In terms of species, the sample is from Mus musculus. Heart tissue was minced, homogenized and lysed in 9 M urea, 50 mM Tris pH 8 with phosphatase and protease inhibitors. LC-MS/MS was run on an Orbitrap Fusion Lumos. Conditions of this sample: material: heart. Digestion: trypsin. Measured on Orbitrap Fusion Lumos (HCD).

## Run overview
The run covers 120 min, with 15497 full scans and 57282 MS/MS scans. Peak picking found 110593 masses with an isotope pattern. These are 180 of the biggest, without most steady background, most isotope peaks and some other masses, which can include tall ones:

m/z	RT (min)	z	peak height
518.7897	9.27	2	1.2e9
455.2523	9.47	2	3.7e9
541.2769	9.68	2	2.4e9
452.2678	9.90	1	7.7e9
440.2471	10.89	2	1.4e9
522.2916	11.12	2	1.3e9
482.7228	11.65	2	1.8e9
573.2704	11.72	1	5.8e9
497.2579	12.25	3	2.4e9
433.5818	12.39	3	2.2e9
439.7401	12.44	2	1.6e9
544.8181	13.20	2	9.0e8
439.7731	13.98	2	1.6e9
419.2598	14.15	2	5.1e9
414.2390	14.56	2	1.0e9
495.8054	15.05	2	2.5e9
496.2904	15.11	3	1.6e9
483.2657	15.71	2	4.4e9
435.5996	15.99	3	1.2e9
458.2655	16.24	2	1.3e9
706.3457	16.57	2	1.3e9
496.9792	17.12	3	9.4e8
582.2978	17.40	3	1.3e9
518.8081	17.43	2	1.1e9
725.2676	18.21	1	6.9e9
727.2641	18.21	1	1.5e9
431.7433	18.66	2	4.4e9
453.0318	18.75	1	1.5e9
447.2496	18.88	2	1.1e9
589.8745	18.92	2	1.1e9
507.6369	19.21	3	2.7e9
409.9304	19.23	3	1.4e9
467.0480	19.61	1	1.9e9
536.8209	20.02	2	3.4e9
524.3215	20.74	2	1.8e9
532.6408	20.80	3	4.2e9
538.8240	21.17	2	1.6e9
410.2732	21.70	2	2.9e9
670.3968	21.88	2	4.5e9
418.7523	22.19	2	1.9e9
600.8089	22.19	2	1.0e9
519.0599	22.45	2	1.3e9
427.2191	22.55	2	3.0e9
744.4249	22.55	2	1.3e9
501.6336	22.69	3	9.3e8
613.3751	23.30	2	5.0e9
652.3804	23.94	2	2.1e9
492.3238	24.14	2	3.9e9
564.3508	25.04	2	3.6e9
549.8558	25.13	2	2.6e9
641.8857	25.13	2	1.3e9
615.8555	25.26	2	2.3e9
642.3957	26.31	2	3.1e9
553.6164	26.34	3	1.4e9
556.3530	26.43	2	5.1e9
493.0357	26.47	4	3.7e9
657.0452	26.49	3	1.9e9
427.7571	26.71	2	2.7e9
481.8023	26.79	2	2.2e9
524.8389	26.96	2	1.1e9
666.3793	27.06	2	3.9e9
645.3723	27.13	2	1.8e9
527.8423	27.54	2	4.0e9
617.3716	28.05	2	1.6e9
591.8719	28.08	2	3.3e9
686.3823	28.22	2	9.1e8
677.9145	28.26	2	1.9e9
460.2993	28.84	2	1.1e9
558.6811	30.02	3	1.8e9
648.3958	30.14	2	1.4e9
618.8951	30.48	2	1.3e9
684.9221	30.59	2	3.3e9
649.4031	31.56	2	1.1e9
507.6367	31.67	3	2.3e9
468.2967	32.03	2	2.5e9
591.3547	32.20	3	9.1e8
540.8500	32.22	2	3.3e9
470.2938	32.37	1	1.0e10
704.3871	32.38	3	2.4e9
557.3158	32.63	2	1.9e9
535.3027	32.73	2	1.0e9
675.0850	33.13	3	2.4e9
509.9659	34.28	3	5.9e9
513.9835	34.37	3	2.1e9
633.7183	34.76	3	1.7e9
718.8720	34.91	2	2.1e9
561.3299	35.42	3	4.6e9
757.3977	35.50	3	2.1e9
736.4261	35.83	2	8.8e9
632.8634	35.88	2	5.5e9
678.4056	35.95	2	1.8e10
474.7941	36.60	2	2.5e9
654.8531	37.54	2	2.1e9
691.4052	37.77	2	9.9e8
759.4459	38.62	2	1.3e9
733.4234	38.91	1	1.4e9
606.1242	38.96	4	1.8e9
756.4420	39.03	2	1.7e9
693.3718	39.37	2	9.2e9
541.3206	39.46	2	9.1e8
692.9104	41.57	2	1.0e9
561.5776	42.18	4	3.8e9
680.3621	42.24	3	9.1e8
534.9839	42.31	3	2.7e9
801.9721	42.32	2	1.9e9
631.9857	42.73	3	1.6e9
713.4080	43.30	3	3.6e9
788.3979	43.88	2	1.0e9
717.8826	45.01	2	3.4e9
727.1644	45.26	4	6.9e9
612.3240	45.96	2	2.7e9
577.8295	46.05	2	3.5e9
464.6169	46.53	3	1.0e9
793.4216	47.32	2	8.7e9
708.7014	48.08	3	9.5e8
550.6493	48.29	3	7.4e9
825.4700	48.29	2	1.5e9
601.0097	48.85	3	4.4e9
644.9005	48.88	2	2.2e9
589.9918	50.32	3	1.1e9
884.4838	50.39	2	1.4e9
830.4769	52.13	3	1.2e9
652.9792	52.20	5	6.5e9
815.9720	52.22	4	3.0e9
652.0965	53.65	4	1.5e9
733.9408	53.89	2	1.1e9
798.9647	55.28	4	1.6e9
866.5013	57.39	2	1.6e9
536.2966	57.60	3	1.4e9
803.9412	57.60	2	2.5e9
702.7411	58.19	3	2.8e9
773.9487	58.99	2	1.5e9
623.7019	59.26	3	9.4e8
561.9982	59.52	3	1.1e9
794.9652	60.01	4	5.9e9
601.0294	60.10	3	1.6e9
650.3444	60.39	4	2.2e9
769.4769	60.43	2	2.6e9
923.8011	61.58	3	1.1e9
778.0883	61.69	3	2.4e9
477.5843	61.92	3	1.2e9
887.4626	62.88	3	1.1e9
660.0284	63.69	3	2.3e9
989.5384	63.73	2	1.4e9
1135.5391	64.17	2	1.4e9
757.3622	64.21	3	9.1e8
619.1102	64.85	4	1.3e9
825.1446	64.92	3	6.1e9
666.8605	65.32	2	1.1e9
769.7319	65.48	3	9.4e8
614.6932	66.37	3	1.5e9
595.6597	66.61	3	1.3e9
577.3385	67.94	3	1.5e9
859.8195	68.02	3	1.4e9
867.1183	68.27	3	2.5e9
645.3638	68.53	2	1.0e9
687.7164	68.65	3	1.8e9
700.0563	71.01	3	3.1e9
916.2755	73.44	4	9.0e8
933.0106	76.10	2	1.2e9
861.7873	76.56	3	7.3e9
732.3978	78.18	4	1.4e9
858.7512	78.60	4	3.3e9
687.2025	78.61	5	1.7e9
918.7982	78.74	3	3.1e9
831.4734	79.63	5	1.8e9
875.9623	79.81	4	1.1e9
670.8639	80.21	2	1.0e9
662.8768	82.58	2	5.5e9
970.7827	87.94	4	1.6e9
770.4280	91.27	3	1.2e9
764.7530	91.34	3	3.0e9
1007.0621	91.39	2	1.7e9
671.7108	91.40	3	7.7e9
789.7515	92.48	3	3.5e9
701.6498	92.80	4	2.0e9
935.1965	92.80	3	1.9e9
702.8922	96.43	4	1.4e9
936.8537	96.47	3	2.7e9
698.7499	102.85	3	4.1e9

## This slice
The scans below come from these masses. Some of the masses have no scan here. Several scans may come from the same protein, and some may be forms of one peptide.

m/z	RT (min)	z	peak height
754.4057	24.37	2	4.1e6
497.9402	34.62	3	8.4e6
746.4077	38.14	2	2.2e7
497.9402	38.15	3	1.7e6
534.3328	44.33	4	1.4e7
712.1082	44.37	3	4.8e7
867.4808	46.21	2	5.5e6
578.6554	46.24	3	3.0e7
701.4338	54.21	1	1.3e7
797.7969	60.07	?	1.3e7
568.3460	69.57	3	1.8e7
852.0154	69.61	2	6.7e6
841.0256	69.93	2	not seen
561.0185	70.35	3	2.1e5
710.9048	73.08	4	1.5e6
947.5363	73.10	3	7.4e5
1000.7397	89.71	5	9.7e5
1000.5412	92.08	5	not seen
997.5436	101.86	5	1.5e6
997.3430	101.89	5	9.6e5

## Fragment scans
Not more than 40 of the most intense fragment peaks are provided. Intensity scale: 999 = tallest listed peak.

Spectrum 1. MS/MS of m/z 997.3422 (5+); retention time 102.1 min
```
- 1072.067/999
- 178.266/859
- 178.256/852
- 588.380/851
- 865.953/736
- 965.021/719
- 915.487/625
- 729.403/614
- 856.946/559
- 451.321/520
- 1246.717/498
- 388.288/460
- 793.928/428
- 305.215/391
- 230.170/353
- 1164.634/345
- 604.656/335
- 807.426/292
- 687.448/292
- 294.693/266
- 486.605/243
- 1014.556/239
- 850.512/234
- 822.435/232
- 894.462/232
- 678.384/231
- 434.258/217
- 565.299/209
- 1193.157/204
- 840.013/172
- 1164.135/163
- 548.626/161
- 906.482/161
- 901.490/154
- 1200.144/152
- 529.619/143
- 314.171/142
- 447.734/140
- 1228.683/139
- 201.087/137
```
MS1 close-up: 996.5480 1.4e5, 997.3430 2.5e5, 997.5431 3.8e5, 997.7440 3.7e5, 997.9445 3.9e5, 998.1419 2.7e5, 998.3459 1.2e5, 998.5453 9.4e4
Plausible peptides:
1. [+304.2071]-EMIESMK[+304.2071]EGSVVVDLAAEAGGNFETTK[+304.2071]PGELYVHK[+304.2071] (almost certain, 99%)
From: NAD(P) transhydrogenase, mitochondrial (Nnt, Q61941)
Peak assignments:
  201.087 internal-AE
  294.693 y2++
  305.215 cleaved tag
  314.171 internal-VVD
  434.258 b1
  451.321 y1
  565.299 b2
  588.380 y2
  678.384 b3
  687.448 y3
  729.403 b7++
  793.928 b8++
  807.426 b4
  822.435 b9++
  840.013 y9++
  850.512 y4
  856.946 b10-H2O++
  865.953 b10++
  894.462 b5
  906.482 b11-H2O++
  915.487 b11++
  965.021 b12++
  1014.556 b13++
  1072.067 b14++
  1164.135 b16++
  1164.634 b16++ isotope
  1193.157 y16++
  1228.683 y17++
  1246.717 y8

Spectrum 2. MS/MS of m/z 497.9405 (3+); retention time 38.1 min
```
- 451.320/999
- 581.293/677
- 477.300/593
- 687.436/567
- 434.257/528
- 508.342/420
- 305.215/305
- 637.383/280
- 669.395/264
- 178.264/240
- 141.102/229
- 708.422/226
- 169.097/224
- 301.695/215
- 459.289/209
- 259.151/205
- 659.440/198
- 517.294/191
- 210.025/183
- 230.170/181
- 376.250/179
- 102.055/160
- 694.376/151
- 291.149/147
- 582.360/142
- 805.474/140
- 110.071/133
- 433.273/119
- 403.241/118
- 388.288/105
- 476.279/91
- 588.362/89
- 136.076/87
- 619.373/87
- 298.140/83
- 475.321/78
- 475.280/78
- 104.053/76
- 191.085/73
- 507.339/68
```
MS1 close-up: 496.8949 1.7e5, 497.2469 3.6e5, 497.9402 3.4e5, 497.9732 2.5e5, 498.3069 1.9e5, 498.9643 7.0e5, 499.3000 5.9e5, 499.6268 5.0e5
Plausible peptides:
1. [+304.2071]-EM[+15.9949]IESMK[+304.2071] (almost certain, 99%)
From: NAD(P) transhydrogenase, mitochondrial (Nnt, Q61941)
Peak assignments:
  102.055 Imm-E
  104.053 Imm-M
  305.215 cleaved tag
  434.257 b1
  451.320 y1
  517.294 b2-CH4SO
  581.293 b2
  582.360 y2
  669.395 y3
  694.376 b3

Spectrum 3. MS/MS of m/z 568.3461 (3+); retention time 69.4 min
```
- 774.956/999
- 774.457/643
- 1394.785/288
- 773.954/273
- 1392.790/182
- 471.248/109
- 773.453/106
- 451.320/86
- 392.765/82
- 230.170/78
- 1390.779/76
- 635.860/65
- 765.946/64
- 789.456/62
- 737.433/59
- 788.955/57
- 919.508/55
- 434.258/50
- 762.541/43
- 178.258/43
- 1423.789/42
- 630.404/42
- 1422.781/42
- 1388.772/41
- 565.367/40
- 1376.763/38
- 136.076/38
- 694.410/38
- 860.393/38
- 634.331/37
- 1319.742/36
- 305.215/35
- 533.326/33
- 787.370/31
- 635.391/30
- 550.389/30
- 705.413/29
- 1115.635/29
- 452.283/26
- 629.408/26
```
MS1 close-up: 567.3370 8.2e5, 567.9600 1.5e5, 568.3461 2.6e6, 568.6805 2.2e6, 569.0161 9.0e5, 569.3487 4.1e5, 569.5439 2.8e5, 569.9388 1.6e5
Plausible peptides:
1. [+304.2071]-EVLASDLVVK[+304.2071], carrying a sodium ion in place of a proton (+21.982 Da) at an undetermined site (about even, 40%)
2. other (about even, 60%)
From: NAD(P) transhydrogenase, mitochondrial (Nnt, Q61941), if the peptide is right
Peak assignments:
  305.215 cleaved tag
  434.258 b1
  451.320 y1
  533.326 b2
  550.389 y2
  635.391 y9++
  762.541 y4

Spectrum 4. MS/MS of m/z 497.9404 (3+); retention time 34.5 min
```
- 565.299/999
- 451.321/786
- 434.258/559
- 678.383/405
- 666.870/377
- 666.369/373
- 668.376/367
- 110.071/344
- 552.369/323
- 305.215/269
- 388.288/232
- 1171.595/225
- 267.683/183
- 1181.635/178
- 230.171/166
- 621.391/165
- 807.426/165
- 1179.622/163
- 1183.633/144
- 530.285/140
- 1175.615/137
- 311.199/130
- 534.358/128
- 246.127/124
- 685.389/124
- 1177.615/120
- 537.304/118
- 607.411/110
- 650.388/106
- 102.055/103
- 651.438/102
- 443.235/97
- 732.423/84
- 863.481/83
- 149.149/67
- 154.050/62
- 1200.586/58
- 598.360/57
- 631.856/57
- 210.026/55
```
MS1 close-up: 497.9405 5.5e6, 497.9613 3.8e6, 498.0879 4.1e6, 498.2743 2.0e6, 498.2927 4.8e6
Relative to scan 1, the neutral mass is about 3490.88 Da lighter. Shared peaks include that scan's b1, b2, b3, b4 and y1.
Plausible peptides:
1. [+304.2071]-EMIESM[+15.9949]K[+304.2071] (almost certain, 99%)
From: NAD(P) transhydrogenase, mitochondrial (Nnt, Q61941)
Peak assignments:
  102.055 Imm-E
  305.215 cleaved tag
  434.258 b1
  451.321 y1
  534.358 y2-CH4SO
  537.304 a2
  565.299 b2
  598.360 y2
  621.391 y3-CH4SO
  650.388 a3
  678.383 b3
  685.389 y3
  807.426 b4

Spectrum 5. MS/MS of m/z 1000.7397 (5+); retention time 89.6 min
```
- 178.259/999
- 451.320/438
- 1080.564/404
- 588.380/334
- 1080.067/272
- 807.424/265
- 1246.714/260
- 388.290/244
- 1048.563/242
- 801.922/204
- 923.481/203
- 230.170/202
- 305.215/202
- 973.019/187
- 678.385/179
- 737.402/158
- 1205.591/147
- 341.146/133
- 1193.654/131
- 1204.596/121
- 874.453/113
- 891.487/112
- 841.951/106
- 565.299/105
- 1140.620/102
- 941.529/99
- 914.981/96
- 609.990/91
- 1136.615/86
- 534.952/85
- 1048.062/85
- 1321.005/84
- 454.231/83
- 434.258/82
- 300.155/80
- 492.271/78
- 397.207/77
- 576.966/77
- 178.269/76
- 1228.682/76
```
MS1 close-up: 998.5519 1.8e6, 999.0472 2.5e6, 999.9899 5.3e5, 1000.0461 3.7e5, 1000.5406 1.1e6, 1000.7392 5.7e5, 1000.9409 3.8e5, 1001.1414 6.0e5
Plausible peptides:
1. [+304.2071]-EMIESM[+15.9949]K[+304.2071]EGSVVVDLAAEAGGNFETTK[+304.2071]PGELYVHK[+304.2071] selected as M+1 (highly likely, 85%)
2. other (less likely, 15%)
From: NAD(P) transhydrogenase, mitochondrial (Nnt, Q61941)
Peak assignments:
  300.155 internal-DLA
  305.215 cleaved tag
  397.207 internal-PGEL
  434.258 b1
  451.320 y1
  565.299 b2
  588.380 y2
  678.385 b3
  737.402 b7++
  801.922 b8++
  807.424 b4
  923.481 b11++
  973.019 b12++
  1080.067 b14++
  1080.564 b14++ isotope
  1136.615 b15++
  1228.682 y17++
  1246.714 y8

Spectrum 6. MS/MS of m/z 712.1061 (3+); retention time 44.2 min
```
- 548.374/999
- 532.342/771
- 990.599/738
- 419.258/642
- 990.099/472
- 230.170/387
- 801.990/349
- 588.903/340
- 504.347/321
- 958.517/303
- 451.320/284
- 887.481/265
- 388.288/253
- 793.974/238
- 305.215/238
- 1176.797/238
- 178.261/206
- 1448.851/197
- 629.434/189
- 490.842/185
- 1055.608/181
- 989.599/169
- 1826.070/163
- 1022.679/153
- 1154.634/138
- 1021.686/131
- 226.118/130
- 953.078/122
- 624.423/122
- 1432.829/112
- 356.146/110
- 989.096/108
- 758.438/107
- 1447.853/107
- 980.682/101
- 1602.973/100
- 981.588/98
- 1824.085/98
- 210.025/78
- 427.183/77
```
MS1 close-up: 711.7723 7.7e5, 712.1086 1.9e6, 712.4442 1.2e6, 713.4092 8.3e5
Plausible peptides:
1. [+304.2071]-NIPEEAPVK[+304.2071]PK[+304.2071] (almost certain, 99%)
From: NAD(P) transhydrogenase, mitochondrial (Nnt, Q61941)
Peak assignments:
  305.215 cleaved tag
  356.146 internal-PEE
  419.258 b1
  427.183 internal-PEEA
  451.320 y1
  490.842 y3++
  504.347 a2
  532.342 b2
  548.374 y2
  588.903 y5++
  624.423 y6++
  629.434 internal-PVK[+304.2071]
  758.438 b4
  793.974 b9++
  801.990 y9++
  887.481 b5
  958.517 b6
  980.682 y3
  1154.634 b8
  1176.797 y5
  1602.973 y9

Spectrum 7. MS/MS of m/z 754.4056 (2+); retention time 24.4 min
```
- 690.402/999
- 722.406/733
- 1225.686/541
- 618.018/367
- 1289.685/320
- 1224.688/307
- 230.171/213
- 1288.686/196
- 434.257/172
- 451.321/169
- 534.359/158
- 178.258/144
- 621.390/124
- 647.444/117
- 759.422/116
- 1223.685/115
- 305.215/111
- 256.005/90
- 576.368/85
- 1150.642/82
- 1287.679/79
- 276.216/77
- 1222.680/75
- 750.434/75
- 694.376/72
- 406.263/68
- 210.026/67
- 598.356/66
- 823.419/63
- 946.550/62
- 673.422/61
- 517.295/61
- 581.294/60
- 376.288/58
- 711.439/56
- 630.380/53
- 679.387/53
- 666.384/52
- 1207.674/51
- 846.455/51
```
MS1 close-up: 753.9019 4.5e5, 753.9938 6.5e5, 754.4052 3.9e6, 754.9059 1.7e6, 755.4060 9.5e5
Relative to scan 2, the neutral mass is about 16.00 Da heavier. The peaks in common include scan 2's b1, b2, b3 and y1. Shifted by that mass: that scan's y2 to 598.356.
Plausible peptides:
1. [+304.2071]-EM[+15.9949]IESM[+15.9949]K[+304.2071] (highly likely, 90%)
From: NAD(P) transhydrogenase, mitochondrial (Nnt, Q61941)
Peak assignments:
  305.215 cleaved tag
  406.263 a1
  434.257 b1
  451.321 y1
  517.295 b2-CH4SO
  534.359 y2-CH4SO
  581.294 b2
  598.356 y2
  621.390 y3-CH4SO
  630.380 b3-CH4SO
  666.384 a3
  694.376 b3
  722.406 p-CH4SO++
  750.434 y4-CH4SO
  759.422 b4-CH4SO
  823.419 b4
  846.455 b5-CH4SO

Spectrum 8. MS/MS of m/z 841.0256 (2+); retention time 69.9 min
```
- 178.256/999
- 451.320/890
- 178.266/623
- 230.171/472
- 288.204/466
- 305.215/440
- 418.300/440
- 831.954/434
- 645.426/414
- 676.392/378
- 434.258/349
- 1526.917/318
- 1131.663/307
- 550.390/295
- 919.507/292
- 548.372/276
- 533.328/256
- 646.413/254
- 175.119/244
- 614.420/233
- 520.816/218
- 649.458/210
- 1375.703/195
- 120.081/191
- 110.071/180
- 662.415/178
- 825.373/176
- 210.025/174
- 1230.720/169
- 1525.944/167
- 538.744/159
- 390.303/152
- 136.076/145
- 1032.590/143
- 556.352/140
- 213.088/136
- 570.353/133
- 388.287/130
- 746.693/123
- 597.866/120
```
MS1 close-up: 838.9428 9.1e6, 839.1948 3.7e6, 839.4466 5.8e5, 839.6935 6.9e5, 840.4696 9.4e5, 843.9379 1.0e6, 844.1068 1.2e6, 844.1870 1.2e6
Plausible peptides:
1. [+304.2071]-EVLASDLVVK[+304.2071] (almost certain, 99%)
From: NAD(P) transhydrogenase, mitochondrial (Nnt, Q61941)
Peak assignments:
  305.215 cleaved tag
  434.258 b1
  451.320 y1
  533.328 b2
  550.390 y2
  646.413 b3
  649.458 y3
  919.507 b6
  1032.590 b7
  1131.663 b8
  1230.720 b9

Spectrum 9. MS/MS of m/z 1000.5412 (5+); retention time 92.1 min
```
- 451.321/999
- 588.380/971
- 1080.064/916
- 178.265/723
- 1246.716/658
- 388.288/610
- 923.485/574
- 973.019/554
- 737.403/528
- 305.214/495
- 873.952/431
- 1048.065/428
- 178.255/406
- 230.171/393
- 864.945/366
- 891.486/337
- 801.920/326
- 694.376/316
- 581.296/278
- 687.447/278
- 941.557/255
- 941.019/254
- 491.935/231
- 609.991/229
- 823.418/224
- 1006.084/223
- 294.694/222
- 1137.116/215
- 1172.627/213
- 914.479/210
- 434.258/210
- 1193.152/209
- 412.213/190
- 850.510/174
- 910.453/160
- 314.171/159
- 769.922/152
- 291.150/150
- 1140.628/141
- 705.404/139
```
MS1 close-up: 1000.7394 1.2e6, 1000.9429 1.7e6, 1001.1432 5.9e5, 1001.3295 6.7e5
Against scan 1, this peptide measures about 15.99 Da heavier. Shared peaks include scan 1's b1, y1, y2, y2++, y3, y4, y8 and y16++. Moved by the same mass, divided by the ion's charge: scan 1's b2 to 581.296, b3 to 694.376, b4 to 823.418, b5 to 910.453, b7++ to 737.403.
Plausible peptides:
1. [+304.2071]-EM[+15.9949]IESMK[+304.2071]EGSVVVDLAAEAGGNFETTK[+304.2071]PGELYVHK[+304.2071] (almost certain, 99%)
From: NAD(P) transhydrogenase, mitochondrial (Nnt, Q61941)
Peak assignments:
  294.694 y2++
  305.214 cleaved tag
  314.171 internal-VVD
  434.258 b1
  451.321 y1
  581.296 b2
  588.380 y2
  687.447 y3
  694.376 b3
  737.403 b7++
  801.920 b8++
  823.418 b4
  850.510 y4
  864.945 b10-H2O++
  873.952 b10++
  910.453 b5
  914.479 b11-H2O++
  923.485 b11++
  973.019 b12++
  1080.064 b14++
  1193.152 y16++
  1246.716 y8

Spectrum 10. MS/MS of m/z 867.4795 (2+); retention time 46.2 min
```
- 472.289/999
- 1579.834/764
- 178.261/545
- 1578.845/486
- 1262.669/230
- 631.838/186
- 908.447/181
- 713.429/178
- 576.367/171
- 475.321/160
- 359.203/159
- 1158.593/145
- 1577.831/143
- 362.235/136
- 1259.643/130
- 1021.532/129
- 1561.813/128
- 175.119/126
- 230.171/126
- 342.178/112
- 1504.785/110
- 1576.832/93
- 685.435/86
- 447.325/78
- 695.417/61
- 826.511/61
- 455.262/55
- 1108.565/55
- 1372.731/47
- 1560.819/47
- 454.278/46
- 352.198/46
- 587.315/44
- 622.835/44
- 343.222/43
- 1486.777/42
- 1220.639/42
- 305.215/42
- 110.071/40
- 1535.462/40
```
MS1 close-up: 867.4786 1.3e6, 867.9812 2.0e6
Plausible peptides:
1. [+304.2071]-GITHIGYTDLPSR (almost certain, 99%)
From: NAD(P) transhydrogenase, mitochondrial (Nnt, Q61941)
Peak assignments:
  110.071 Imm-H
  175.119 y1
  305.215 cleaved tag
  342.178 y3-NH3
  352.198 internal-ITH
  359.203 y3
  362.235 b1
  447.325 a2
  454.278 y4-H2O
  455.262 y4-NH3
  472.289 y4
  475.321 b2
  576.367 b3
  587.315 y5
  622.835 b9-H2O++
  631.838 b9++
  685.435 a4
  695.417 b4-H2O
  713.429 b4
  826.511 b5
  908.447 y8
  1021.532 y9
  1158.593 y10
  1259.643 y11
  1262.669 b9
  1372.731 y12

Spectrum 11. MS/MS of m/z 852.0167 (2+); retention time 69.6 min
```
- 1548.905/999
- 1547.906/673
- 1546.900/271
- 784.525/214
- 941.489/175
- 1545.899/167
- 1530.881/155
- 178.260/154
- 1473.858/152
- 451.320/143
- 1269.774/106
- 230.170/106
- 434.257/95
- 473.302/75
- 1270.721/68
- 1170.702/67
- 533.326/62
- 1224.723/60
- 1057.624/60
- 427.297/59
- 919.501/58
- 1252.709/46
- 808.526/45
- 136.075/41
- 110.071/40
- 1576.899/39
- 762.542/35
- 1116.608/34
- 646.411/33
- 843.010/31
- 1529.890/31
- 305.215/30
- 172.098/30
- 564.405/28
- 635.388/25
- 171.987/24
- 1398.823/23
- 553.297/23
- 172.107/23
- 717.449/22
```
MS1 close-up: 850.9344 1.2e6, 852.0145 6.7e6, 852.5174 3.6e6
Against scan 8, this peptide measures about 21.98 Da heavier. Shared peaks include that scan's b1, b2, b3 and y1. Moved by the same mass: scan 8's b6 to 941.489, b9 to 1252.709.
Plausible peptides:
1. [+304.2071]-EVLASDLVVK[+304.2071] plus a sodium ion in place of a proton (+21.982 Da), site not determined (highly likely, 90%)
From: NAD(P) transhydrogenase, mitochondrial (Nnt, Q61941)
Peak assignments:
  305.215 cleaved tag
  434.257 b1
  451.320 y1
  533.326 b2
  635.388 y9++
  646.411 b3
  717.449 b4
  762.542 y4
  843.010 p-H2O++
  941.489 b6
  1057.624 y7
  1170.702 y8
  1224.723 a9
  1252.709 b9
  1269.774 y9

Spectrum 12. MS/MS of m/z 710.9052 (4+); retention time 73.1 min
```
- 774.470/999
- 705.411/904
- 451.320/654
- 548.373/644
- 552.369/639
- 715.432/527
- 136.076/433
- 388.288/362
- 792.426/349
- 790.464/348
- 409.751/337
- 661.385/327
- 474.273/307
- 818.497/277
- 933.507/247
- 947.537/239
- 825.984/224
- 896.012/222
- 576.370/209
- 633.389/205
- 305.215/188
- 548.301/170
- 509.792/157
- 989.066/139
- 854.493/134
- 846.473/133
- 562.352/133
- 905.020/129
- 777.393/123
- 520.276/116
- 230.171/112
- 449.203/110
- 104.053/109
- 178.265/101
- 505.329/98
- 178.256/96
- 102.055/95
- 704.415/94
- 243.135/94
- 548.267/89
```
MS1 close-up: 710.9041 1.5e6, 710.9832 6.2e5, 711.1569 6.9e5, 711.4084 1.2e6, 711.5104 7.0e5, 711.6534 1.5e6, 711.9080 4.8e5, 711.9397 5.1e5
Plausible peptides:
1. [+304.2071]-TVAELEAEK[+304.2071]AGTVSMYTK[+304.2071] (almost certain, 99%)
From: NAD(P) transhydrogenase, mitochondrial (Nnt, Q61941)
Peak assignments:
  102.055 Imm-E
  104.053 Imm-M
  136.076 Imm-Y
  243.135 internal-EL
  305.215 cleaved tag
  451.320 y1
  505.329 b2
  548.373 a3
  552.369 y2
  562.352 internal-EK[+304.2071]
  576.370 b3
  633.389 internal-AEK[+304.2071]
  705.411 b4
  715.432 y3
  790.464 b9++
  818.497 b5
  825.984 b10++
  846.473 y4
  854.493 b11++
  896.012 b12-H2O++
  905.020 b12++
  933.507 y5
  947.537 b6
  989.066 b14-H2O++

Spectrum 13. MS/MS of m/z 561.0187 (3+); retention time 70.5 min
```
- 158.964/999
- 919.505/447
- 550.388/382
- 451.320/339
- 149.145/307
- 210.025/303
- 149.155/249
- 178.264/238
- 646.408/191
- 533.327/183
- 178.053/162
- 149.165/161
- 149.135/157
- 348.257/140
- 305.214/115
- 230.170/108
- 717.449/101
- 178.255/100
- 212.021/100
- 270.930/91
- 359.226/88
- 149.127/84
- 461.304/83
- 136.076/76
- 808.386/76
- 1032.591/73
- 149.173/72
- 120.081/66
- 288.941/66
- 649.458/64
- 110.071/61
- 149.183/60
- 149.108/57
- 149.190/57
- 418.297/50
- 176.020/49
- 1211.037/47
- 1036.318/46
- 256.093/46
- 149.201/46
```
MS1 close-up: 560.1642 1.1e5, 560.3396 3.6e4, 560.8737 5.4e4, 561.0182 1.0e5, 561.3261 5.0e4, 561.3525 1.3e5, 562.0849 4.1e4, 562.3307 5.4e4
The same neutral mass as scan 8, in a different charge state. The peaks in common include scan 8's b2, b3, b6, b7, y1, y2 and y3.
Plausible peptides:
1. [+304.2071]-EVLASDLVVK[+304.2071] (almost certain, 99%)
From: NAD(P) transhydrogenase, mitochondrial (Nnt, Q61941)
Peak assignments:
  305.214 cleaved tag
  451.320 y1
  533.327 b2
  550.388 y2
  646.408 b3
  649.458 y3
  717.449 b4
  919.505 b6
  1032.591 b7

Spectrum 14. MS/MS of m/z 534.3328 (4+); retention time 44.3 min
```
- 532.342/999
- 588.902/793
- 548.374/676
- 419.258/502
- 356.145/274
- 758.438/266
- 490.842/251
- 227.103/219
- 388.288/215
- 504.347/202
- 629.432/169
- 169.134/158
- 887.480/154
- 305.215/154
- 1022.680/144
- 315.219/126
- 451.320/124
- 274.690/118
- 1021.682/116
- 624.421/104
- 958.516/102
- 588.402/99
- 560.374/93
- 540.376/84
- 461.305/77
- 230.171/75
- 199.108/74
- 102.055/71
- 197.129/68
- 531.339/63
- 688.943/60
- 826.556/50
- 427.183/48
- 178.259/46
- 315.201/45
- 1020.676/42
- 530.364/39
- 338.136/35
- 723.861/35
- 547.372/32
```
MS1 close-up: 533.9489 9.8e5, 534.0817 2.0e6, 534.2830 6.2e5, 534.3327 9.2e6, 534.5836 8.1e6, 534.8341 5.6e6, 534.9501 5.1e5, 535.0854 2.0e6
The same neutral mass as scan 6, at another charge and at about the same time. Shared peaks include that scan's b4, b5, b6, y1, y2, y3++, y5++ and y6++.
Plausible peptides:
1. [+304.2071]-NIPEEAPVK[+304.2071]PK[+304.2071] (almost certain, 99%)
From: NAD(P) transhydrogenase, mitochondrial (Nnt, Q61941)
Peak assignments:
  102.055 Imm-E
  169.134 internal-PV-CO
  197.129 internal-PV
  199.108 internal-PE-CO
  227.103 internal-PE
  274.690 y2++
  305.215 cleaved tag
  338.136 internal-PEE-H2O
  356.145 internal-PEE
  419.258 b1
  427.183 internal-PEEA
  451.320 y1
  490.842 y3++
  504.347 a2
  530.364 y2-H2O
  532.342 b2
  540.376 y4++
  548.374 y2
  588.902 y5++
  624.421 y6++
  629.432 internal-PVK[+304.2071]
  688.943 y7++
  758.438 b4
  887.480 b5
  958.516 b6

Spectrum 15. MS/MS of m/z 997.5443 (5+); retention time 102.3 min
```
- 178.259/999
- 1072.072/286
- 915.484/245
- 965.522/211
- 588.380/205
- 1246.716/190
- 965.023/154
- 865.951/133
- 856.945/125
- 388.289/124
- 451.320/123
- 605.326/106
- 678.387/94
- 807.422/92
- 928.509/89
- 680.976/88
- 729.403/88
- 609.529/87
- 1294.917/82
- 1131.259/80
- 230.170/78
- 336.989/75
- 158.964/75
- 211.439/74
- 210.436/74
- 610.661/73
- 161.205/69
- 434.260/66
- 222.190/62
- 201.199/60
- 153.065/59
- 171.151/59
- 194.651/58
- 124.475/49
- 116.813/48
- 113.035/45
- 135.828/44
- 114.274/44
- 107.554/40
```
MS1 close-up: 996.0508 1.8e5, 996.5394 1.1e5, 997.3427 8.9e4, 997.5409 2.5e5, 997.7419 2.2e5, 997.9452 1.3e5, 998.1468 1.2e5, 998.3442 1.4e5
Plausible peptides:
1. [+304.2071]-EMIESMK[+304.2071]EGSVVVDLAAEAGGNFETTK[+304.2071]PGELYVHK[+304.2071] selected as M+1 (highly likely, 85%)
2. other (less likely, 15%)
From: NAD(P) transhydrogenase, mitochondrial (Nnt, Q61941)
Peak assignments:
  434.260 b1
  451.320 y1
  588.380 y2
  678.387 b3
  729.403 b7++
  807.422 b4
  856.945 b10-H2O++
  865.951 b10++
  915.484 b11++
  965.023 b12++
  965.522 b12++ isotope
  1072.072 b14++
  1246.716 y8

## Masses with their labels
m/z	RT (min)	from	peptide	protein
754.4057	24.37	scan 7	[+304.2071]-EM[+15.9949]IESM[+15.9949]K[+304.2071]	Nnt
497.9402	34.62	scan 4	[+304.2071]-EMIESM[+15.9949]K[+304.2071]	Nnt
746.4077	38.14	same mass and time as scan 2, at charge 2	[+304.2071]-EM[+15.9949]IESMK[+304.2071]	Nnt
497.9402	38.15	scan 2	[+304.2071]-EM[+15.9949]IESMK[+304.2071]	Nnt
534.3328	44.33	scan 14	[+304.2071]-NIPEEAPVK[+304.2071]PK[+304.2071]	Nnt
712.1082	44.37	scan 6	[+304.2071]-NIPEEAPVK[+304.2071]PK[+304.2071]	Nnt
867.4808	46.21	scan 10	[+304.2071]-GITHIGYTDLPSR	Nnt
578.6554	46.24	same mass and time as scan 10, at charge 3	[+304.2071]-GITHIGYTDLPSR	Nnt
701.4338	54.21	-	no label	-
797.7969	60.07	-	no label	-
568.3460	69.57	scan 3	[+304.2071]-EVLASDLVVK[+304.2071] with a sodium ion in place of a proton (+21.982 Da) (unlocalised) (only a guess)	Nnt, if the peptide is right
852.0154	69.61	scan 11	[+304.2071]-EVLASDLVVK[+304.2071] + a sodium ion in place of a proton (+21.982 Da) (site open)	Nnt
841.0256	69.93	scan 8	[+304.2071]-EVLASDLVVK[+304.2071]	Nnt
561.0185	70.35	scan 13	[+304.2071]-EVLASDLVVK[+304.2071]	Nnt
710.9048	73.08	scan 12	[+304.2071]-TVAELEAEK[+304.2071]AGTVSMYTK[+304.2071]	Nnt
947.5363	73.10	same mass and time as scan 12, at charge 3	[+304.2071]-TVAELEAEK[+304.2071]AGTVSMYTK[+304.2071]	Nnt
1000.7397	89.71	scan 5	[+304.2071]-EMIESM[+15.9949]K[+304.2071]EGSVVVDLAAEAGGNFETTK[+304.2071]PGELYVHK[+304.2071] selected as M+1	Nnt
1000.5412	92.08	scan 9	[+304.2071]-EM[+15.9949]IESMK[+304.2071]EGSVVVDLAAEAGGNFETTK[+304.2071]PGELYVHK[+304.2071]	Nnt
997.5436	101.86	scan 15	[+304.2071]-EMIESMK[+304.2071]EGSVVVDLAAEAGGNFETTK[+304.2071]PGELYVHK[+304.2071] selected as M+1	Nnt
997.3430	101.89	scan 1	[+304.2071]-EMIESMK[+304.2071]EGSVVVDLAAEAGGNFETTK[+304.2071]PGELYVHK[+304.2071]	Nnt

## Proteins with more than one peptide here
- Scans 1, 2, 4, 5, 6, 7, 8, 9, 10, 11, 12, 13, 14 and 15: 6 peptides of NAD(P) transhydrogenase, mitochondrial (Nnt, Q61941). These scans cover residues 118-127, 332-379 and 443-471 of its 1086 residues. Scan 3 may belong here too.